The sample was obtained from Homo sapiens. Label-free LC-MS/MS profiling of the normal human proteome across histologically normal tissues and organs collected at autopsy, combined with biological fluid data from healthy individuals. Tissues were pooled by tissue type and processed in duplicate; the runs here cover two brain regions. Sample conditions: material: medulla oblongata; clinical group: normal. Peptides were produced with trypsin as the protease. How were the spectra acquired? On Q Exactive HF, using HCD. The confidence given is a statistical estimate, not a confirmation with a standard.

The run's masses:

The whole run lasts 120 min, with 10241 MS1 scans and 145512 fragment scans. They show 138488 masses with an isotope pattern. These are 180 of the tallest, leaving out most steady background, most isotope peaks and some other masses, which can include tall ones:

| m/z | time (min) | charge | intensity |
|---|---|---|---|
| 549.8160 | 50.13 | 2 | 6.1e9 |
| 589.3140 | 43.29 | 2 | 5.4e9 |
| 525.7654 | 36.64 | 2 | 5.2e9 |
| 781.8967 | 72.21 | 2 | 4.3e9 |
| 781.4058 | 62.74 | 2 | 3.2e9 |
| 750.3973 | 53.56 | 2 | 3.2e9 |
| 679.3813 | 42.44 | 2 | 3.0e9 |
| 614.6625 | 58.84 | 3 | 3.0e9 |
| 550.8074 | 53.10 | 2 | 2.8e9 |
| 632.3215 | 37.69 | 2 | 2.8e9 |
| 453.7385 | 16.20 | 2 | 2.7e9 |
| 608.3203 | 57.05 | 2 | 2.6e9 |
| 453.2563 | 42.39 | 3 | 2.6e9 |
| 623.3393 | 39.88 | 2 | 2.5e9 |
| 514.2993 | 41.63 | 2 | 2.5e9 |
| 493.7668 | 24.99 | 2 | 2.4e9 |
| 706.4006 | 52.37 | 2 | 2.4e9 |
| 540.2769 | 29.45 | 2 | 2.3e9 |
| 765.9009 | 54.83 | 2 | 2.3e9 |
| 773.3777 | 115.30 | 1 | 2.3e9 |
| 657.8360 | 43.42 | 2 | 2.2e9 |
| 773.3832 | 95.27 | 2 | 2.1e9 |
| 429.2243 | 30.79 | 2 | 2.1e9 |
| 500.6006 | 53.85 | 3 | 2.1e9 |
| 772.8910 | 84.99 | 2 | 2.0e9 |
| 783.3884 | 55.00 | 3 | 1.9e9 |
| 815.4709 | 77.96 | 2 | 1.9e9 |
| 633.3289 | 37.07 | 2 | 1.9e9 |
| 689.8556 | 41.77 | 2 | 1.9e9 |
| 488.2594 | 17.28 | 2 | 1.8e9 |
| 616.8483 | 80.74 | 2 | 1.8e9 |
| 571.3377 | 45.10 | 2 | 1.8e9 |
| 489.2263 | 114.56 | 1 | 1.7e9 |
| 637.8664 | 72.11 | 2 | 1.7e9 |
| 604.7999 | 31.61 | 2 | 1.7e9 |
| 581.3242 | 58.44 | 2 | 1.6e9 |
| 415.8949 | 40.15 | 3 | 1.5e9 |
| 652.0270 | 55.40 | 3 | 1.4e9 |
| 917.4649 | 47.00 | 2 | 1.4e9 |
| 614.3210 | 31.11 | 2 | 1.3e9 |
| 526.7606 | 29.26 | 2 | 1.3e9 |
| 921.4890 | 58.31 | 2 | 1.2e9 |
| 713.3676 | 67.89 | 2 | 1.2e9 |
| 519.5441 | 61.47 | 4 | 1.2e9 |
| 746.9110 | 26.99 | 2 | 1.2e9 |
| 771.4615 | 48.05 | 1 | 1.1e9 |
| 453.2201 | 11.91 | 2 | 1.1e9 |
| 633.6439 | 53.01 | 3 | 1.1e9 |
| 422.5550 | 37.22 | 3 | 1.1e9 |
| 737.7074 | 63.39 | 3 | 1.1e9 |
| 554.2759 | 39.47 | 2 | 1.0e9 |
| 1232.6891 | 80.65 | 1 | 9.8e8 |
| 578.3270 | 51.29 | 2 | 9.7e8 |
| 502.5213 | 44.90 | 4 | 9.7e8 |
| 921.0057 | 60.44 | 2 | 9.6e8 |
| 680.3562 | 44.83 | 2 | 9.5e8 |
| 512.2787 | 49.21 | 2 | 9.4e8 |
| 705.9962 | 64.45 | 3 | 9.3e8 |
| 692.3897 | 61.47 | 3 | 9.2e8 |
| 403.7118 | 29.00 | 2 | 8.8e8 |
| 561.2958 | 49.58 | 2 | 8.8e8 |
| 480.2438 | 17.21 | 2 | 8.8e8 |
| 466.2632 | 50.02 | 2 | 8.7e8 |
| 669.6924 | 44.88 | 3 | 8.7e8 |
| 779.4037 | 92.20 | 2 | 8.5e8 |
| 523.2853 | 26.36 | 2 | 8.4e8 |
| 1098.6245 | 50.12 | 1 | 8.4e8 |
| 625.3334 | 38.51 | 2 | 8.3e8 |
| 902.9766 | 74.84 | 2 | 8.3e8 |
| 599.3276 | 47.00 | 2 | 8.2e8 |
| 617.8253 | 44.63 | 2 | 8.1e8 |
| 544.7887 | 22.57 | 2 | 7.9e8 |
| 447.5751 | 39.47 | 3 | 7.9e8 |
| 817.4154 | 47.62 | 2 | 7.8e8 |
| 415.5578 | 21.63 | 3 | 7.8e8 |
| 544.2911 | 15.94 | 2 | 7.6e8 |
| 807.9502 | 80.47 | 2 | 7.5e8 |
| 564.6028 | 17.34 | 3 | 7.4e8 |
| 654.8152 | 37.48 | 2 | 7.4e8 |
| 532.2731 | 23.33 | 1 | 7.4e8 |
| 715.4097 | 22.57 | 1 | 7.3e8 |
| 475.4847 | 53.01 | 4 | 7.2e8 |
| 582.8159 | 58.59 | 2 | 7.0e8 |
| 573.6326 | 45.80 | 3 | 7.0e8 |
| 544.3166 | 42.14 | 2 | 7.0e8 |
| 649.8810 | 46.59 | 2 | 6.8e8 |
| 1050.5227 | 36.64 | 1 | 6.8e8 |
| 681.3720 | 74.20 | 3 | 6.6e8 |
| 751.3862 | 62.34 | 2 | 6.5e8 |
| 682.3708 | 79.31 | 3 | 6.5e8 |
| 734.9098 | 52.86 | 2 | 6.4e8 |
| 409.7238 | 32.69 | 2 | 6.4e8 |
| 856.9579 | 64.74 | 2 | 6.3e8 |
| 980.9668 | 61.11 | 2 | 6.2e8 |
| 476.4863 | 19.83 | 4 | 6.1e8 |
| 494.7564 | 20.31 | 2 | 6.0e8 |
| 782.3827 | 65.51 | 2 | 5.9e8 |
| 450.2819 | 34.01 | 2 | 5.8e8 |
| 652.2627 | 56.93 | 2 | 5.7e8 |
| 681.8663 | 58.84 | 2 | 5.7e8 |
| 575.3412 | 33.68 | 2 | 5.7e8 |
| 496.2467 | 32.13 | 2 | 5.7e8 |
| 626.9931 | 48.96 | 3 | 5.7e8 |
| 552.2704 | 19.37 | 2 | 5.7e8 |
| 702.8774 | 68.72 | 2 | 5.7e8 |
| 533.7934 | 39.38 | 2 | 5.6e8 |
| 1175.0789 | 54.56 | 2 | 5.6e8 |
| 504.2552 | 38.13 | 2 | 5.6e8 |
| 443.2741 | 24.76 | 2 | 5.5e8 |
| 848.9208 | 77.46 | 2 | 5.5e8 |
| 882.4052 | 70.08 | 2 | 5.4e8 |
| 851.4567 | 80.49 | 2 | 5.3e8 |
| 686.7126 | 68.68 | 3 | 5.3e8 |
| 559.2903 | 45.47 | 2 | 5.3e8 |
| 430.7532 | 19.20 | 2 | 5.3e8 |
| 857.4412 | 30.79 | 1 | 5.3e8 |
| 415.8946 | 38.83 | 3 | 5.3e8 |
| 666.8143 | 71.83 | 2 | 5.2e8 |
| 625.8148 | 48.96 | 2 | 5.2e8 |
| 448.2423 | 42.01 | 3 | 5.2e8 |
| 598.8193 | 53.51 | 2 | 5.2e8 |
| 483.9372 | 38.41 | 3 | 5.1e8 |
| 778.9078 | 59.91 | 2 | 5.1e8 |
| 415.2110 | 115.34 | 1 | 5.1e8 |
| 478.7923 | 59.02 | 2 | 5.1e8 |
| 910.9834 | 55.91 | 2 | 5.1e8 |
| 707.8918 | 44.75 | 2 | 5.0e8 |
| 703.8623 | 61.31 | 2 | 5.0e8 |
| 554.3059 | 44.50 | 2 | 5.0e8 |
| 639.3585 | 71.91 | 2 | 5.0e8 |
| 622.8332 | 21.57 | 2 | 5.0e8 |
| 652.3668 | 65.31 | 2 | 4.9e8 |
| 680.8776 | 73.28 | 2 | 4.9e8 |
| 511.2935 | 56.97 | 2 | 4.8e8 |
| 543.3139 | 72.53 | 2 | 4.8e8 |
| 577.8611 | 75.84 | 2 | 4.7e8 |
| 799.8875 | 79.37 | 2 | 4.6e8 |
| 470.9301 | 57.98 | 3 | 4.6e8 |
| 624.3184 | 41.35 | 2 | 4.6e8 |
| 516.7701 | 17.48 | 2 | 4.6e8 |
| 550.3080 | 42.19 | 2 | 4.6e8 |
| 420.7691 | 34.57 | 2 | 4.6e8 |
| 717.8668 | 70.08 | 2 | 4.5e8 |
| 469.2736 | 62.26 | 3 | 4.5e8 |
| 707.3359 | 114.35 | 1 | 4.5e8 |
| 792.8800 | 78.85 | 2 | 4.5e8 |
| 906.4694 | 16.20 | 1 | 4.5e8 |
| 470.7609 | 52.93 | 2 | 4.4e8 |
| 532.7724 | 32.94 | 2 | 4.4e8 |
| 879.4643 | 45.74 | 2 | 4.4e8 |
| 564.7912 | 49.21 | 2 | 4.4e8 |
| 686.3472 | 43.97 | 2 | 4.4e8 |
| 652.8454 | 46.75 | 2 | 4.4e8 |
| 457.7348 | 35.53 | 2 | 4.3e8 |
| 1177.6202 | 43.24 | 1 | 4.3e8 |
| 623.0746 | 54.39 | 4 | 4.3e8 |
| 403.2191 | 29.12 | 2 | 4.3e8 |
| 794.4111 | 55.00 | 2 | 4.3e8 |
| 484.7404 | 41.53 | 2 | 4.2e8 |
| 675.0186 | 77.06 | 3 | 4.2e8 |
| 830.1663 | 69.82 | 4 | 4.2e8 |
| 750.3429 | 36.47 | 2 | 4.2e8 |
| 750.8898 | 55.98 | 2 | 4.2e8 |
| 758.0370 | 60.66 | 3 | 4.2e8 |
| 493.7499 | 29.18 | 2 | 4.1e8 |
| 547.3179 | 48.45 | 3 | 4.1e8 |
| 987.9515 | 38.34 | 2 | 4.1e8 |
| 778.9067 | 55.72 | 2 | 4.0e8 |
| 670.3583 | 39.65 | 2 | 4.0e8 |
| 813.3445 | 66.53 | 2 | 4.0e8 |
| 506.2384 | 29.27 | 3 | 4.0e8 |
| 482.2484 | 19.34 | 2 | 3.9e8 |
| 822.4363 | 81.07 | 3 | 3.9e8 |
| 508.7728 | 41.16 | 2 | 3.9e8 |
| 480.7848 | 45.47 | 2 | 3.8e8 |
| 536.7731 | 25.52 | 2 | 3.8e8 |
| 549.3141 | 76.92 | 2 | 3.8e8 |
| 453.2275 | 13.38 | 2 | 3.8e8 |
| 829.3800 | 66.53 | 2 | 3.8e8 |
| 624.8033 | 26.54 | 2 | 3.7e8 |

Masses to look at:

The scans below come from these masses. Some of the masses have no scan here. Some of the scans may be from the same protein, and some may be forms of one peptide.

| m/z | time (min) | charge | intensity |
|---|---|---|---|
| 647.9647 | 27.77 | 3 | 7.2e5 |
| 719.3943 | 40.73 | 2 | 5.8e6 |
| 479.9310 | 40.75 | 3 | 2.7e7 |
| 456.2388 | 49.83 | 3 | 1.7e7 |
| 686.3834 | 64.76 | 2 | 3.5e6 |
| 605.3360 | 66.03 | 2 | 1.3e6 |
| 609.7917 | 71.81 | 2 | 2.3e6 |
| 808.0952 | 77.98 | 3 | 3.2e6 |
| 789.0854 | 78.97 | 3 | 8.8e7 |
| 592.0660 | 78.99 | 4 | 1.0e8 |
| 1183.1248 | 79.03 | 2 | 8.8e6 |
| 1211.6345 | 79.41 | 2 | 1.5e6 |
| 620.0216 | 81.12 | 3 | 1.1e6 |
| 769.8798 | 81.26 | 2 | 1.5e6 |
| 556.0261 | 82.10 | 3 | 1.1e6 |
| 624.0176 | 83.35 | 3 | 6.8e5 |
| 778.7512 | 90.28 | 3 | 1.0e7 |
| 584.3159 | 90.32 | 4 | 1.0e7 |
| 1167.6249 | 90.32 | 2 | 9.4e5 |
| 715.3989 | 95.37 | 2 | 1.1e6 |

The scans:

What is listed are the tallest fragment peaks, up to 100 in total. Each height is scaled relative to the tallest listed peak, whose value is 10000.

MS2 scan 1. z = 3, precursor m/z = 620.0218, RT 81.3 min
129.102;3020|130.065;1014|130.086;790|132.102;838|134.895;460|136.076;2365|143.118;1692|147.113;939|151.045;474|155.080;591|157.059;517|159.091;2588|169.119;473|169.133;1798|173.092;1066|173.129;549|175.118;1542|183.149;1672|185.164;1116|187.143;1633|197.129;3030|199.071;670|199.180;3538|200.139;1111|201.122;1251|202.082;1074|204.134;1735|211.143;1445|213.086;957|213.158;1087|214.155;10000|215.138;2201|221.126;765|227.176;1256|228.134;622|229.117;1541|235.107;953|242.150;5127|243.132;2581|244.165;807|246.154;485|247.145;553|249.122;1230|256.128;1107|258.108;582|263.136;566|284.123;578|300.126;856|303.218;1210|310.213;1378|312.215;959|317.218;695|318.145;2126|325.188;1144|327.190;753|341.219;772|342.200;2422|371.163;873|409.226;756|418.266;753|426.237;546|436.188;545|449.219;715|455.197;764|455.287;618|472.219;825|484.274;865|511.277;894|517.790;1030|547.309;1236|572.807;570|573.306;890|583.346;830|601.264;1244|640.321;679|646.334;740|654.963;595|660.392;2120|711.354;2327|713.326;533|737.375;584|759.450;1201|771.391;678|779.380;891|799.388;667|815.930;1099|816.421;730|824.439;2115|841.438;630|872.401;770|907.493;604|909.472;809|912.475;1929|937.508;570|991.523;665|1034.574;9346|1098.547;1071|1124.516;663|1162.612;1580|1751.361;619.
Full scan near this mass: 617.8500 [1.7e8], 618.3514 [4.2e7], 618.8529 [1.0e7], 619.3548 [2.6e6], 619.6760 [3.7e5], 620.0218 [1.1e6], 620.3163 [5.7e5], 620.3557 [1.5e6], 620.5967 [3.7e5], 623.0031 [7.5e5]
Interpretation: [Carbamidomethyl]-ALIEVLQPLIAEHQAR
Match confidence: 0.70
Not ruled out: none found
Source protein: Tryptophan--tRNA ligase, cytoplasmic (WARS1, P23381), if the peptide is right
Fragment matches: 175.118 y(1)+, 246.154 y(2)+, 511.277 y(4)+, 640.321 y(5)+, 711.354 y(6)+, 824.439 y(7)+, 937.508 y(8)+, 1034.574 y(9)+, 517.790 y(9)++, 1162.612 y(10)+, 242.150 b(2)+, 484.274 b(4)+, 583.346 b(5)+, 572.807 y(10)-H2O++, 573.306 y(10)-NH3++, 214.155 a(2)+, 341.219 int(VLQ), 342.200 int(IEV), 455.287 int(LIEV)

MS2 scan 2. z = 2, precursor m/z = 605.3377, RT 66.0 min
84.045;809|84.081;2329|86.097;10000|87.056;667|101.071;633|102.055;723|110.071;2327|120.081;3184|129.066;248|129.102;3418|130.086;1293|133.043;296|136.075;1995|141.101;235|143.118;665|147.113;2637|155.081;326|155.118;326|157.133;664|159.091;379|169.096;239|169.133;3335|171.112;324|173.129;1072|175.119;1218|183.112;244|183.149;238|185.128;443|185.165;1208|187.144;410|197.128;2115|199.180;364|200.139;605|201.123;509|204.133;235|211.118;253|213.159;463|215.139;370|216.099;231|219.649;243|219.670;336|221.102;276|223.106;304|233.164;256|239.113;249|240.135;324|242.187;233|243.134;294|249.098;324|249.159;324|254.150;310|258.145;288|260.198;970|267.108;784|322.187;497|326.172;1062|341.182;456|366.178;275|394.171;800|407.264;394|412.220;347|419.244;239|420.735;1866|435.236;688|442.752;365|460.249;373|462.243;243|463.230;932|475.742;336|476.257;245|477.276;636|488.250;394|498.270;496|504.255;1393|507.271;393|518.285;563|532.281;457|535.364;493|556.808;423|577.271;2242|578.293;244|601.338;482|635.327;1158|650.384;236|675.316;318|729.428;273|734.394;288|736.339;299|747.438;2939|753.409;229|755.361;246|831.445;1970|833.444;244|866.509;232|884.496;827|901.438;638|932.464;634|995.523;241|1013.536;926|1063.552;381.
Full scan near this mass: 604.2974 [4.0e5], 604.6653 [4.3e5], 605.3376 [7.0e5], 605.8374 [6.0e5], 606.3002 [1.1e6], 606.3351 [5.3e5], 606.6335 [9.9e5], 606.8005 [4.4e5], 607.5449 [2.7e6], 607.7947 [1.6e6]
Interpretation: PVEHPDKFLK
Match confidence: 0.99
Not ruled out: none found
Source protein: Transitional endoplasmic reticulum ATPase (VCP, P55072)
Fragment matches: 147.113 y(1)+, 260.198 y(2)+, 407.264 y(3)+, 535.364 y(4)+, 650.384 y(5)+, 747.438 y(6)+, 884.496 y(7)+, 442.752 y(7)++, 1013.536 y(8)+, 507.271 y(8)++, 556.808 y(9)++, 197.128 b(2)+, 326.172 b(3)+, 463.230 b(4)+, 675.316 b(6)+, 475.742 b(8)++, 1063.552 b(9)+, 532.281 b(9)++, 129.102 y(1)-H2O+, 130.086 y(1)-NH3+, 242.187 y(2)-H2O+, 729.428 y(6)-H2O+, 995.523 y(8)-H2O+, 498.270 y(8)-H2O++, 932.464 b(8)-H2O+, 169.133 a(2)+, 435.236 a(4)+, 239.113 int(EH-CO), 249.098 int(EH-H2O), 267.108 int(EH), 341.182 int(PDK), 366.178 int(VEH), 488.250 int(PDKF), 601.338 int(PDKFL), 84.045 immonium E-H2O, 84.081 immonium K-NH3, 86.097 immonium L/I, 102.055 immonium E, 110.071 immonium H, 120.081 immonium F

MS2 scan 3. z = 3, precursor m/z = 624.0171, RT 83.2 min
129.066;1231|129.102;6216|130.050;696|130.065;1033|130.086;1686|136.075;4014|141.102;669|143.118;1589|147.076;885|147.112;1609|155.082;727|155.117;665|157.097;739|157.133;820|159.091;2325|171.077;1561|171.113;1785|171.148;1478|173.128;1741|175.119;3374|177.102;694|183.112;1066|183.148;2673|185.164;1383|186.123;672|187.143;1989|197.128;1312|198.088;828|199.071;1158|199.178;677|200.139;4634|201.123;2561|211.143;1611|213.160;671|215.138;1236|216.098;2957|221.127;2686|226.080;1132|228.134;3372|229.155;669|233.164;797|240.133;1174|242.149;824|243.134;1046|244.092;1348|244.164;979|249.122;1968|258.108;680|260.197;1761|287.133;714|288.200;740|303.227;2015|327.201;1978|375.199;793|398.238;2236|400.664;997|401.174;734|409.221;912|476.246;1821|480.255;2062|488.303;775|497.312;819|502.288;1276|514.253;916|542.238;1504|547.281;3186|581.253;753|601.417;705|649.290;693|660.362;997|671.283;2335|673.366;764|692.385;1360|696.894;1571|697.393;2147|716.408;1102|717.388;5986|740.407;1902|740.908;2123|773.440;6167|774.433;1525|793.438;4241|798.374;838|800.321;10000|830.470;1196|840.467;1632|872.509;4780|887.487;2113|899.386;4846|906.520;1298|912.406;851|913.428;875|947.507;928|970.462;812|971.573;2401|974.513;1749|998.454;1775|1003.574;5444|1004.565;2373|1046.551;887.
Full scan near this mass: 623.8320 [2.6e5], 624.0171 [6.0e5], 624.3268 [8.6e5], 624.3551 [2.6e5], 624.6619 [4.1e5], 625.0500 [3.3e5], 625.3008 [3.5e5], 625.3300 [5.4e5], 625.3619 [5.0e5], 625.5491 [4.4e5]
Interpretation: [Carbamidomethyl]-GLVAVITGGASGLGLATAER
Match confidence: 0.70
Not ruled out: none found
Source protein: 3-hydroxyacyl-CoA dehydrogenase type-2 (HSD17B10, Q99714), if the peptide is right
Fragment matches: 175.119 y(1)+, 375.199 y(3)+, 476.246 y(4)+, 547.281 y(5)+, 660.362 y(6)+, 717.388 y(7)+, 830.470 y(8)+, 887.487 y(9)+, 974.513 y(10)+, 228.134 b(2)+, 327.201 b(3)+, 398.238 b(4)+, 497.312 b(5)+, 287.133 y(2)-NH3+, 200.139 a(2)+

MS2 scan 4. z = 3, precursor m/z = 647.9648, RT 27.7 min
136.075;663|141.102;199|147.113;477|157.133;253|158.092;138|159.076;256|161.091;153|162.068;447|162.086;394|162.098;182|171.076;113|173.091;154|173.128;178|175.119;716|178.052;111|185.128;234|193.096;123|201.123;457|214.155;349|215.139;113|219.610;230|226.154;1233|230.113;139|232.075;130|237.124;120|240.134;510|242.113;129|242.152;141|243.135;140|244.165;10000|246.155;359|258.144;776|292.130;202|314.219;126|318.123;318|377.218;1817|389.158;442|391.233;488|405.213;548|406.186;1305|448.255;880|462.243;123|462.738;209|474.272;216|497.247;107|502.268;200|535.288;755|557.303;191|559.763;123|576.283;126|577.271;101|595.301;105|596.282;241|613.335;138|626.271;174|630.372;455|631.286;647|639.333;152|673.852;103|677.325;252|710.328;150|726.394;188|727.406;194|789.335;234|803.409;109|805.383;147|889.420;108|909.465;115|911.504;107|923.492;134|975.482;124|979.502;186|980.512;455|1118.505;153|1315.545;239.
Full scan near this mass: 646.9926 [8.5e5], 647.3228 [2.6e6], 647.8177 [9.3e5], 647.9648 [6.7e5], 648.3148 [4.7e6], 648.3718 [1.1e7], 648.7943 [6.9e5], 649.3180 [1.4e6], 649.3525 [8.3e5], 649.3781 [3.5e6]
Interpretation: [Carbamidomethyl]-ALEQKPDDAQYYC[Carbamidomethyl]QR
Match confidence: 0.35
Not ruled out: none found
Source protein: Protein SGT1 homolog (SUGT1, Q9Y2Z0), if the peptide is right
Fragment matches: 175.119 y(1)+, 626.271 y(4)+, 789.335 y(5)+, 1315.545 y(10)+, 242.152 b(2)+, 577.271 b(10)++, 158.092 y(1)-NH3+, 214.155 a(2)+, 136.075 immonium Y

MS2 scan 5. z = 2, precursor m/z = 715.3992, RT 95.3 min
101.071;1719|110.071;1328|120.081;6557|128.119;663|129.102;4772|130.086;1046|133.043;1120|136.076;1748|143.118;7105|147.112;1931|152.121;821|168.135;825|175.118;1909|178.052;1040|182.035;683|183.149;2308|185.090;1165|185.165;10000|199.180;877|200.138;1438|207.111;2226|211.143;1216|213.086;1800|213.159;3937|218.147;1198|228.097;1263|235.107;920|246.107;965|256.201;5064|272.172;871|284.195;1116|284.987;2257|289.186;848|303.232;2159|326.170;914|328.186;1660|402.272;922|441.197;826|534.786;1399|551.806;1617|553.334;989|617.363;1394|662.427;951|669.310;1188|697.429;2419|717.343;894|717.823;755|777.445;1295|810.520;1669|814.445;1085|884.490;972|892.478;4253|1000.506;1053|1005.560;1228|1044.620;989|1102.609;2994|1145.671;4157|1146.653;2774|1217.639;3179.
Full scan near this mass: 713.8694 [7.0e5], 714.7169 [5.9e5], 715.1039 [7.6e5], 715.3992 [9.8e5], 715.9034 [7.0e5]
Interpretation: LVDPIDDLFLAAK
Match confidence: 0.99
Not ruled out: none found
Source protein: D-glutamate cyclase, mitochondrial (DGLUCY, Q7Z3D6)
Fragment matches: 147.112 y(1)+, 218.147 y(2)+, 289.186 y(3)+, 402.272 y(4)+, 662.427 y(6)+, 777.445 y(7)+, 892.478 y(8)+, 1005.560 y(9)+, 1102.609 y(10)+, 551.806 y(10)++, 1217.639 y(11)+, 213.159 b(2)+, 328.186 b(3)+, 129.102 y(1)-H2O+, 130.086 y(1)-NH3+, 200.138 y(2)-H2O+, 185.165 a(2)+, 326.170 int(DPI), 441.197 int(DPID), 120.081 immonium F

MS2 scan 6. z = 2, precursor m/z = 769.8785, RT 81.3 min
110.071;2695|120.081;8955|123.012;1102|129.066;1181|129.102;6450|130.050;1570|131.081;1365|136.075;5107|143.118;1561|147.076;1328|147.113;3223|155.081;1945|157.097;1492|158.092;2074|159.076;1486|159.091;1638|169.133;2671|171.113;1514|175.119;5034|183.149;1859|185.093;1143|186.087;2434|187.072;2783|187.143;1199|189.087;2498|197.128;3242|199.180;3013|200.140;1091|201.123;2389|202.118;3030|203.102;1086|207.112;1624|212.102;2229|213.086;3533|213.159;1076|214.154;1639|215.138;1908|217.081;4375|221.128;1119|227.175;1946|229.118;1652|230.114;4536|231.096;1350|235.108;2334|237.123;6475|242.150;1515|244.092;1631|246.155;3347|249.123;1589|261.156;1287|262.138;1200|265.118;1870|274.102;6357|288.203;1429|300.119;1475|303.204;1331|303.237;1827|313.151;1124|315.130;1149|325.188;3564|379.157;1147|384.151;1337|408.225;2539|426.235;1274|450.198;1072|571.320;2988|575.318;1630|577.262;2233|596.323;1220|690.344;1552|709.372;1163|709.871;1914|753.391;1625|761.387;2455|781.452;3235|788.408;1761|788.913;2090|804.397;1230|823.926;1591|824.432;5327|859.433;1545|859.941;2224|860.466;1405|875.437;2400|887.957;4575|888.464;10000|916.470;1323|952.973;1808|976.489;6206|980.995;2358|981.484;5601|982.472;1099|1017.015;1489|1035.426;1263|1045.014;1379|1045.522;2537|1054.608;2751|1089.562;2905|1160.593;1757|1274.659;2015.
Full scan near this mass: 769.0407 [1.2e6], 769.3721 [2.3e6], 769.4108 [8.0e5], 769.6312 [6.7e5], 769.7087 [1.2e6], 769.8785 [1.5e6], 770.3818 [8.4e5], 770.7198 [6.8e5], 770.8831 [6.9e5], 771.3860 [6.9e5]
Interpretation: TYNALTNWLTDAR
Match confidence: 0.99
Not ruled out: none found
Source protein: Ras-related protein Rab-4A (RAB4A, P20338)
Fragment matches: 175.119 y(1)+, 246.155 y(2)+, 575.318 y(5)+, 761.387 y(6)+, 875.437 y(7)+, 976.489 y(8)+, 1089.562 y(9)+, 1160.593 y(10)+, 1274.659 y(11)+, 265.118 b(2)+, 379.157 b(3)+, 450.198 b(4)+, 158.092 y(1)-NH3+, 237.123 a(2)+, 136.075 immonium Y, 159.091 immonium W

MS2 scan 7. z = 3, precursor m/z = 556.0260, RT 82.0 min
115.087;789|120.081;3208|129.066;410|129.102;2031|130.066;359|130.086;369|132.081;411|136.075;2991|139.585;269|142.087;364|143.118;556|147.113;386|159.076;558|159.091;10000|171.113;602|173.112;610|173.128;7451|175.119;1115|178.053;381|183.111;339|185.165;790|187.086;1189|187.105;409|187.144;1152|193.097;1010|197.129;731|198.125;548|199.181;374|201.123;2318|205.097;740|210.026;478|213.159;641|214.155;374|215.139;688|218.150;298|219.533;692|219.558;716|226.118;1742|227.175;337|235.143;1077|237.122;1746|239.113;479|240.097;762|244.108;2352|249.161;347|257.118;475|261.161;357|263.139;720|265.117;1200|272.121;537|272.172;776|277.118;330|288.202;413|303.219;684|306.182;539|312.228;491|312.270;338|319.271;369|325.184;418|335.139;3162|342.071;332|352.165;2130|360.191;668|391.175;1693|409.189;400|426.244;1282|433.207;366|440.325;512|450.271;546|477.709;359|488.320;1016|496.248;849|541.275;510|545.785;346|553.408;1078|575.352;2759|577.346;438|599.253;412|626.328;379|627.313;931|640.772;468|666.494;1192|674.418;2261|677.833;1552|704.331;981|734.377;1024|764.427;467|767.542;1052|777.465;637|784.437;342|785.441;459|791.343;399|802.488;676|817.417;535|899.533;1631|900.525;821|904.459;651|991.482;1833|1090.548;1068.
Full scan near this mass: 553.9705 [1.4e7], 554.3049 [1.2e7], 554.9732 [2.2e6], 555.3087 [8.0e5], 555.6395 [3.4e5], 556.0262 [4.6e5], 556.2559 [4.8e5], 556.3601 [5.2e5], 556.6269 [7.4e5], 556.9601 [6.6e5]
Interpretation: KLVVLITPQVSSLLR
Match confidence: 0.90
Not ruled out: none found
Source protein: Glycogenin-2 (GYG2, O15488)
Fragment matches: 175.119 y(1)+, 288.202 y(2)+, 488.320 y(4)+, 575.352 y(5)+, 674.418 y(6)+, 802.488 y(7)+, 899.533 y(8)+, 450.271 y(8)++, 440.325 b(4)+, 553.408 b(5)+, 666.494 b(6)+, 767.542 b(7)+

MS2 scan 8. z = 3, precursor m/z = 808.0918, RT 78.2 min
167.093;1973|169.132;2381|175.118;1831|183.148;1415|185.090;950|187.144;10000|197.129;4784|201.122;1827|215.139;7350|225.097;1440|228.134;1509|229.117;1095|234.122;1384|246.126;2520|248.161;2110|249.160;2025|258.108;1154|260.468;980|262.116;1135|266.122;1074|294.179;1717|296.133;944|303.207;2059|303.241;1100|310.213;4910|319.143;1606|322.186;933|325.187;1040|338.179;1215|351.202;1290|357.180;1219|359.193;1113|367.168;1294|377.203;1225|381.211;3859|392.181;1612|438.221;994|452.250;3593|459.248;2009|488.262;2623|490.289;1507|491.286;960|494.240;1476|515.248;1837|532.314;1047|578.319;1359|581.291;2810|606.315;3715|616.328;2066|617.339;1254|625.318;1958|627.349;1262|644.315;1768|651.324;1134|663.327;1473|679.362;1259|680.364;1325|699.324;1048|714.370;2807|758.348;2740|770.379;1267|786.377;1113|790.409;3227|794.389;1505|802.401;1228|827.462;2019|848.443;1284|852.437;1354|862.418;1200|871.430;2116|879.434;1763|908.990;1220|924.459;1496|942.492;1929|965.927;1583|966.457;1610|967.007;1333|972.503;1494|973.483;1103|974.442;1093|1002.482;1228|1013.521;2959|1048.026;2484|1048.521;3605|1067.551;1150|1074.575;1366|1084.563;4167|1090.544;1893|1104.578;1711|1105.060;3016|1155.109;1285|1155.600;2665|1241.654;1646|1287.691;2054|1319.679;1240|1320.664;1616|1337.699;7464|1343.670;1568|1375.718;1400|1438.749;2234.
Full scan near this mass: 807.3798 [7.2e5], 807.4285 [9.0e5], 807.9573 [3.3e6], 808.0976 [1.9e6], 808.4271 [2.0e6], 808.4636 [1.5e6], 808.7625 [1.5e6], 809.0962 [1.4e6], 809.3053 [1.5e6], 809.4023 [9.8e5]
Interpretation: LTLYDIAH[Carbamidomethyl]TPGVAADLSHIETK
Match confidence: 0.75
Not ruled out: none found
Source protein: Malate dehydrogenase, mitochondrial (MDH2, P40926), if the peptide is right
Fragment matches: 248.161 y(2)+, 377.203 y(3)+, 490.289 y(4)+, 627.349 y(5)+, 714.370 y(6)+, 827.462 y(7)+, 942.492 y(8)+, 1013.521 y(9)+, 1084.563 y(10)+, 1337.699 y(13)+, 1438.749 y(14)+, 852.437 y(16)++, 908.990 y(17)++, 1048.026 y(19)++, 1104.578 y(20)++, 1155.109 y(21)++, 215.139 b(2)+, 491.286 b(4)+, 606.315 b(5)+, 967.007 b(18)++, 359.193 y(3)-H2O+, 1319.679 y(13)-H2O+, 1320.664 y(13)-NH3+, 197.129 b(2)-H2O+, 310.213 b(3)-H2O+, 1067.551 b(9)-H2O+, 187.144 a(2)+, 578.319 a(5)+, 802.401 precursor-NH3+++, 228.134 int(GVA), 258.108 int(AAD), 325.187 int(PGVA), 338.179 int(LSH), 357.180 int(VAAD), 392.181 int(LYD), 1048.521 y(19)++ M+1

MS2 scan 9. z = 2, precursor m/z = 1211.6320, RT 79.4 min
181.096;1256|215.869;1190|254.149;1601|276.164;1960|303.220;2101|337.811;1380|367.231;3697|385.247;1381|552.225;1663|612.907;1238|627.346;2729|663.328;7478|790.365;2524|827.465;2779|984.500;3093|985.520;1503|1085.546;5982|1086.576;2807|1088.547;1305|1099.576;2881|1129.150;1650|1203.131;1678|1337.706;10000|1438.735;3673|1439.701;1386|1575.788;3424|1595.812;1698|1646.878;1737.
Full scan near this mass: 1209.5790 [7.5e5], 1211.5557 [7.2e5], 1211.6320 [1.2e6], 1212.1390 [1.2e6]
Interpretation: [Carbamidomethyl]-LTLYDIAHTPGVAADLSHIETK
Match confidence: 0.40
Not ruled out: none found
Source protein: Malate dehydrogenase, mitochondrial (MDH2, P40926), if the peptide is right
Fragment matches: 627.346 y(5)+, 827.465 y(7)+, 1337.706 y(13)+, 1438.735 y(14)+, 1575.788 y(15)+, 1646.878 y(16)+, 385.247 b(3)+, 663.328 b(5)+, 984.500 b(8)+, 1085.546 b(9)+, 1595.812 b(15)+, 254.149 b(2)-H2O+, 367.231 b(3)-H2O+, 1203.131 precursor-NH3++

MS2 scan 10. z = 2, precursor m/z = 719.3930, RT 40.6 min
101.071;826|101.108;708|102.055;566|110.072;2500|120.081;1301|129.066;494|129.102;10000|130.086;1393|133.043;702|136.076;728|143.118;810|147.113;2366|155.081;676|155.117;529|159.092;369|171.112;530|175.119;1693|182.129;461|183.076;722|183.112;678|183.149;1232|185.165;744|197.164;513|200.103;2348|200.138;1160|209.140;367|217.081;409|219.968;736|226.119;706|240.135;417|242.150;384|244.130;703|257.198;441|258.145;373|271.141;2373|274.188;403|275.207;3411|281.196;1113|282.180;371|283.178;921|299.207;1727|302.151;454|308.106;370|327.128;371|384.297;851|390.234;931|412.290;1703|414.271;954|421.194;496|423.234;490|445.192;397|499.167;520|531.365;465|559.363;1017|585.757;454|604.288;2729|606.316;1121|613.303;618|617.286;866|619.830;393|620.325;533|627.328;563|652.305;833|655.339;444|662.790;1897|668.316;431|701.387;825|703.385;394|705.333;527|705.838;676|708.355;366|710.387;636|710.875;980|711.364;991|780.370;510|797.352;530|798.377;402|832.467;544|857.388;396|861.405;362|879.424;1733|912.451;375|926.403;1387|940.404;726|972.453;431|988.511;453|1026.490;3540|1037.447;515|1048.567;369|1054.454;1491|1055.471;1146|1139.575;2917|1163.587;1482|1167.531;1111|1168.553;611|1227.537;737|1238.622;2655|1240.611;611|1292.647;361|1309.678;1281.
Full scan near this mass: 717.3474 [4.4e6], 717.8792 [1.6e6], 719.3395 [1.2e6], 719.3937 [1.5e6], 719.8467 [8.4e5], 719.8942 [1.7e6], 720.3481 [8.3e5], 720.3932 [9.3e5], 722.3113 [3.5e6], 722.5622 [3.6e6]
Interpretation: KAVLFC[Carbamidomethyl]LSEDKK
Match confidence: 0.99
Not ruled out: none found
Source protein: Cofilin-1 (CFL1, P23528)
Fragment matches: 147.113 y(1)+, 275.207 y(2)+, 390.234 y(3)+, 606.316 y(5)+, 879.424 y(7)+, 1026.490 y(8)+, 1139.575 y(9)+, 1238.622 y(10)+, 619.830 y(10)++, 1309.678 y(11)+, 655.339 y(11)++, 200.138 b(2)+, 299.207 b(3)+, 412.290 b(4)+, 559.363 b(5)+, 832.467 b(7)+, 1048.567 b(9)+, 1163.587 b(10)+, 129.102 y(1)-H2O+, 130.086 y(1)-NH3+, 257.198 y(2)-H2O+, 861.405 y(7)-H2O+, 1292.647 y(11)-NH3+, 182.129 b(2)-H2O+, 183.112 b(2)-NH3+, 281.196 b(3)-H2O+, 282.180 b(3)-NH3+, 701.387 b(6)-H2O+, 101.108 a(1)+, 384.297 a(4)+, 531.365 a(5)+, 710.387 precursor-H2O++, 710.875 precursor-NH3++, 445.192 int(LSED), 102.055 immonium E, 120.081 immonium F, 133.043 immonium C(cam)

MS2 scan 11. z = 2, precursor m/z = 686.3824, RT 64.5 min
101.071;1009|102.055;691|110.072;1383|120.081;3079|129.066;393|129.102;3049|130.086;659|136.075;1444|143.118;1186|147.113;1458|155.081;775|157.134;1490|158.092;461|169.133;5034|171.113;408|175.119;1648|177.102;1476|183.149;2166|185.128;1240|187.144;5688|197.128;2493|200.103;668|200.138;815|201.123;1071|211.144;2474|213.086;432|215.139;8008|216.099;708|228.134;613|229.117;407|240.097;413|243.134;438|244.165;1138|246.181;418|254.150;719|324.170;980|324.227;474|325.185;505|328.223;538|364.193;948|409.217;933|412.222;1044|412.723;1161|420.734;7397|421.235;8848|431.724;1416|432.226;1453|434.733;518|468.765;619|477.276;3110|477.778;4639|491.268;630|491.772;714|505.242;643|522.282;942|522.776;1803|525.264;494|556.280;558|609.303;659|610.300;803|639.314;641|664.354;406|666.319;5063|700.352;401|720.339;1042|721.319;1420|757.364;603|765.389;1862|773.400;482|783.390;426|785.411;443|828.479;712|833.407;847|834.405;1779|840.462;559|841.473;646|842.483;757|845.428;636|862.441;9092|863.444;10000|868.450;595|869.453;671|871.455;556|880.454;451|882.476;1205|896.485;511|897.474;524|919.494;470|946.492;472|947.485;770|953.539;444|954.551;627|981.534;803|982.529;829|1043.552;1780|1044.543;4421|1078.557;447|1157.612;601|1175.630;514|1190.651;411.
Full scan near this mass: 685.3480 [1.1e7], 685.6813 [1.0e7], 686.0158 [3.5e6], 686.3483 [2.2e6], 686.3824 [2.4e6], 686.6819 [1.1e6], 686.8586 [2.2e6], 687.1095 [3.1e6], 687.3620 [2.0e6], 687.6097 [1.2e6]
Interpretation: TIIPLISQ[Deamidated]C[Carbamidomethyl]TPK
Match confidence: 0.98
Not ruled out: none found
Source protein: Malate dehydrogenase, mitochondrial (MDH2, P40926)
Fragment matches: 147.113 y(1)+, 244.165 y(2)+, 505.242 y(4)+, 721.319 y(6)+, 834.405 y(7)+, 947.485 y(8)+, 1044.543 y(9)+, 522.776 y(9)++, 1157.612 y(10)+, 215.139 b(2)+, 328.223 b(3)+, 129.102 y(1)-H2O+, 130.086 y(1)-NH3+, 197.128 b(2)-H2O+, 187.144 a(2)+, 324.227 int(IIP)

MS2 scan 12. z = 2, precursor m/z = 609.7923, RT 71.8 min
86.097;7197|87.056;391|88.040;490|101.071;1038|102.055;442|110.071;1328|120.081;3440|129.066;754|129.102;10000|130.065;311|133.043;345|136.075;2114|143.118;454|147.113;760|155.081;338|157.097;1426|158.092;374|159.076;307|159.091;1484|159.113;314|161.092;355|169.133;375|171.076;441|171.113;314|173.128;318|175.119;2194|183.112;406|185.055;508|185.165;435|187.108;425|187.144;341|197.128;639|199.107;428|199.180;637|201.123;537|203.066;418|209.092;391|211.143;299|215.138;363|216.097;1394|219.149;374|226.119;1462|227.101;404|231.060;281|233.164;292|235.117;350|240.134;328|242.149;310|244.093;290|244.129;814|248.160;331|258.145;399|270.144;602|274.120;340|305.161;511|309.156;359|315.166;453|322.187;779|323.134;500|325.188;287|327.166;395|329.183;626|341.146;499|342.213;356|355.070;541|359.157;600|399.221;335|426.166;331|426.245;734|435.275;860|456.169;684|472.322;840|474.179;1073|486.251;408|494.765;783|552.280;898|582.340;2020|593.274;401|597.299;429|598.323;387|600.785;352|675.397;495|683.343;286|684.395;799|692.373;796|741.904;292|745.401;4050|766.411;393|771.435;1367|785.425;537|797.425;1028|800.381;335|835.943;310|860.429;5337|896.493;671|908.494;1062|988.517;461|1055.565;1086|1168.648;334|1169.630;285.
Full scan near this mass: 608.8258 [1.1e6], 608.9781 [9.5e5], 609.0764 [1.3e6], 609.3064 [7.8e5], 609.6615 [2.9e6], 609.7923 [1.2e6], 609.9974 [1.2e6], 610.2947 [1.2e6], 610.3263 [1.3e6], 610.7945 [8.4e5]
Interpretation: DDKDYFLFR
Match confidence: 0.99
Not ruled out: none found
Source protein: 10 kDa heat shock protein, mitochondrial (HSPE1, P61604)
Fragment matches: 175.119 y(1)+, 322.187 y(2)+, 435.275 y(3)+, 582.340 y(4)+, 745.401 y(5)+, 860.429 y(6)+, 988.517 y(7)+, 494.765 y(7)++, 552.280 y(8)++, 231.060 b(2)+, 359.157 b(3)+, 474.179 b(4)+, 158.092 y(1)-NH3+, 305.161 y(2)-NH3+, 486.251 y(7)-NH3++, 341.146 b(3)-H2O+, 456.169 b(4)-H2O+, 88.040 a(1)+, 203.066 a(2)+, 600.785 precursor-H2O++, 244.129 int(DK), 426.166 int(DYF), 86.097 immonium L/I, 120.081 immonium F, 136.075 immonium Y

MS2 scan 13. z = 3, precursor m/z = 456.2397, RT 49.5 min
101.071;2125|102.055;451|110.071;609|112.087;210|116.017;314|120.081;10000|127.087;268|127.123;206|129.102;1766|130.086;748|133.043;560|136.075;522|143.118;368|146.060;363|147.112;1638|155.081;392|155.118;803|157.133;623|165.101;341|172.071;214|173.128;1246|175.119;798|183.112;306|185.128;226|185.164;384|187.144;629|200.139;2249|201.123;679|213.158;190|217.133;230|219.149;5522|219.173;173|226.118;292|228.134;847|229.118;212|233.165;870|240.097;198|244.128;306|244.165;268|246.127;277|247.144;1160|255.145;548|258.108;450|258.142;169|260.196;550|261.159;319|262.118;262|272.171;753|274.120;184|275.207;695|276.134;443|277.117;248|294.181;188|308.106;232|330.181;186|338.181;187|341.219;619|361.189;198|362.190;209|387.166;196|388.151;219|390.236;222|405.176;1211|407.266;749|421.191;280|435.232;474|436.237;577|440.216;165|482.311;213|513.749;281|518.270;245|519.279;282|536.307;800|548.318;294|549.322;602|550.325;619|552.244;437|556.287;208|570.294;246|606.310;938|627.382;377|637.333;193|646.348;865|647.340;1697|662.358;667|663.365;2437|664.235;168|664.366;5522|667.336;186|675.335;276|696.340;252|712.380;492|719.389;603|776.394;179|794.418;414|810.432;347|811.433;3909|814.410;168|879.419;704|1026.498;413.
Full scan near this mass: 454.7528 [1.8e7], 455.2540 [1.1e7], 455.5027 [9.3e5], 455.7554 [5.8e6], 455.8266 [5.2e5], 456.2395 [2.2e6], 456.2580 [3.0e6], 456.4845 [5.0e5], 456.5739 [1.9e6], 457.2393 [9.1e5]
Relative to scan 10, this peptide measures about 71.07 Da lighter. Recurring here: scan 10's y(1)+, y(2)+, y(3)+, y(5)+, y(7)+ and y(8)+. Moved by the same mass: scan 10's b(3)+ to 228.134 (b(2)+ here), b(4)+ to 341.219 (b(3)+ here).
Interpretation: [Carbamidomethyl]-AVLFC[Carbamidomethyl]LSEDKK
Match confidence: 0.65
Not ruled out: none found
Source protein: Cofilin-1 (CFL1, P23528), if the peptide is right
Fragment matches: 147.112 y(1)+, 275.207 y(2)+, 390.236 y(3)+, 519.279 y(4)+, 606.310 y(5)+, 719.389 y(6)+, 879.419 y(7)+, 440.216 y(7)++, 1026.498 y(8)+, 513.749 y(8)++, 570.294 y(9)++, 228.134 b(2)+, 341.219 b(3)+, 129.102 y(1)-H2O+, 130.086 y(1)-NH3+, 101.071 a(1)+, 200.139 a(2)+, 421.191 int(LFC[Carbamidomethyl]), 102.055 immonium E, 120.081 immonium F, 133.043 immonium C(cam)

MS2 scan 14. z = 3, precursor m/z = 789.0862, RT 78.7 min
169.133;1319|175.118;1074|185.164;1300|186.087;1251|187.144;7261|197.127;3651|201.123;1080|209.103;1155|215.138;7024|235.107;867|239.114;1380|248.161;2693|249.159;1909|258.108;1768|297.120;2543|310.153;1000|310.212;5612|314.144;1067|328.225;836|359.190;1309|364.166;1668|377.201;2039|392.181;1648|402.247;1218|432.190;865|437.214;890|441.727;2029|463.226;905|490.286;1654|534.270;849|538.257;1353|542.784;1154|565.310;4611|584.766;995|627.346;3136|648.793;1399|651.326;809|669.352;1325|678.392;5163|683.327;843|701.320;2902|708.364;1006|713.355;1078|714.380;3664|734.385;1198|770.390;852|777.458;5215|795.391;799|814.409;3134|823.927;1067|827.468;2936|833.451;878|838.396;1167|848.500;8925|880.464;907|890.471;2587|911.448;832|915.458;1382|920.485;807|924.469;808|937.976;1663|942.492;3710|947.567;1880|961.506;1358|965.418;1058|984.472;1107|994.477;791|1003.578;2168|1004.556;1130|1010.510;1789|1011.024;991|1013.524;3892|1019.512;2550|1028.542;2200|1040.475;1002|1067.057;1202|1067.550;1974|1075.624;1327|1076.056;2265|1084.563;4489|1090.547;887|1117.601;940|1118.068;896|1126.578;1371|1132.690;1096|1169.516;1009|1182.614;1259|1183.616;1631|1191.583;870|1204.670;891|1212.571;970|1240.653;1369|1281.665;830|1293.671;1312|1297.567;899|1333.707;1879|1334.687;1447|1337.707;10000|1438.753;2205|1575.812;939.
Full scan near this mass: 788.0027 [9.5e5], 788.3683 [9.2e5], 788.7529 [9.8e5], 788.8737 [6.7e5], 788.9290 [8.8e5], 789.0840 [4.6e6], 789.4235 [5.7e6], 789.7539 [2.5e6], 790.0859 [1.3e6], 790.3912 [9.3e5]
Interpretation: LTLYDIAHTPGVAADLSHIETK
Match confidence: 0.99
Not ruled out: none found
Source protein: Malate dehydrogenase, mitochondrial (MDH2, P40926)
Fragment matches: 248.161 y(2)+, 377.201 y(3)+, 490.286 y(4)+, 627.346 y(5)+, 714.380 y(6)+, 827.468 y(7)+, 942.492 y(8)+, 1013.524 y(9)+, 1084.563 y(10)+, 542.784 y(10)++, 1183.616 y(11)+, 1240.653 y(12)+, 1337.707 y(13)+, 669.352 y(13)++, 1438.753 y(14)+, 1575.812 y(15)+, 823.927 y(16)++, 880.464 y(17)++, 937.976 y(18)++, 1019.512 y(19)++, 1076.056 y(20)++, 1126.578 y(21)++, 215.138 b(2)+, 328.225 b(3)+, 1028.542 b(9)+, 1182.614 b(11)+, 359.190 y(3)-H2O+, 924.469 y(8)-H2O+, 534.270 y(10)-NH3++, 1010.510 y(19)-H2O++, 1067.057 y(20)-H2O++, 1118.068 y(21)-NH3++, 197.127 b(2)-H2O+, 310.212 b(3)-H2O+, 187.144 a(2)+, 201.123 int(LS), 209.103 int(AH), 239.114 int(HT), 258.108 int(AAD), 310.153 int(AHT), 392.181 int(LYD), 437.214 int(DIAH), 1067.550 y(20)-H2O++ M+1

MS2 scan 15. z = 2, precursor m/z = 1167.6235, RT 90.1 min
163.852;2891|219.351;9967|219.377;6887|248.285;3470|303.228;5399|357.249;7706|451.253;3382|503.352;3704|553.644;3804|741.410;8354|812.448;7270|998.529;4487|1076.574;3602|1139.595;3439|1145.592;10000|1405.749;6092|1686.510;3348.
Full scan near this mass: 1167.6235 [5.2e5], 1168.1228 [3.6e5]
Interpretation: ESKKEDLVFIFWAPESAPLK
Match confidence: 0.90
Not ruled out: none found
Source protein: Cofilin-1 (CFL1, P23528) (or a close relative)
Fragment matches: 357.249 y(3)+, 741.410 y(7)+, 812.448 y(8)+, 998.529 y(9)+, 1145.592 y(10)+, 1405.749 y(12)+

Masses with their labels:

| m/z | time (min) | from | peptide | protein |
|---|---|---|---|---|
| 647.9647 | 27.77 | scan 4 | [Carbamidomethyl]-ALEQKPDDAQYYC[Carbamidomethyl]QR (only a guess) | SUGT1, if the peptide is right |
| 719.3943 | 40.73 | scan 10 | KAVLFC[Carbamidomethyl]LSEDKK | CFL1 |
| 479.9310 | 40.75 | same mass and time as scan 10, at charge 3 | KAVLFC[Carbamidomethyl]LSEDKK | CFL1 |
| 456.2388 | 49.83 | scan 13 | [Carbamidomethyl]-AVLFC[Carbamidomethyl]LSEDKK (uncertain) | CFL1, if the peptide is right |
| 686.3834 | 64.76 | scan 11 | TIIPLISQ[Deamidated]C[Carbamidomethyl]TPK | MDH2 |
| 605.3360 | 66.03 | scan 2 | PVEHPDKFLK | VCP |
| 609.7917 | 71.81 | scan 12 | DDKDYFLFR | HSPE1 |
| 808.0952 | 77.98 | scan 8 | LTLYDIAH[Carbamidomethyl]TPGVAADLSHIETK (uncertain) | MDH2, if the peptide is right |
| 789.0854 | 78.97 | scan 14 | LTLYDIAHTPGVAADLSHIETK | MDH2 |
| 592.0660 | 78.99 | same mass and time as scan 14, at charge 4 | LTLYDIAHTPGVAADLSHIETK | MDH2 |
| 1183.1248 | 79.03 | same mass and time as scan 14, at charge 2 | LTLYDIAHTPGVAADLSHIETK | MDH2 |
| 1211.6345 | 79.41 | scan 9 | [Carbamidomethyl]-LTLYDIAHTPGVAADLSHIETK (only a guess) | MDH2, if the peptide is right |
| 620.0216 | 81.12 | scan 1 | [Carbamidomethyl]-ALIEVLQPLIAEHQAR (uncertain) | WARS1, if the peptide is right |
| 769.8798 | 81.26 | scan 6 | TYNALTNWLTDAR | RAB4A |
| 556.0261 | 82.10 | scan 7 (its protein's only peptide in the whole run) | KLVVLITPQVSSLLR | GYG2 (rests on one peptide) |
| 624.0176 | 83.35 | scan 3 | [Carbamidomethyl]-GLVAVITGGASGLGLATAER (uncertain) | HSD17B10, if the peptide is right |
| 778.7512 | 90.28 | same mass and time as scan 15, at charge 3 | ESKKEDLVFIFWAPESAPLK | CFL1 (or a close relative) |
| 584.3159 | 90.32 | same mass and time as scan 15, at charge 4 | ESKKEDLVFIFWAPESAPLK | CFL1 (or a close relative) |
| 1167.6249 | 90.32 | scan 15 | ESKKEDLVFIFWAPESAPLK | CFL1 (or a close relative) |
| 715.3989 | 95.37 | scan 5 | LVDPIDDLFLAAK | DGLUCY |

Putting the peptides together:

- Scans 10 and 15: 2 peptides of Cofilin-1 (CFL1, P23528). These scans cover residues 34-45 and 93-112 of its 166 residues. 1 of the peptides could also come from a close relative. Scan 13 may belong here too.
- Scans 11 and 14: 2 peptides of Malate dehydrogenase, mitochondrial (MDH2, P40926). These scans cover residues 53-74 and 204-215 of its 338 residues. Scans 8 and 9 may belong here too.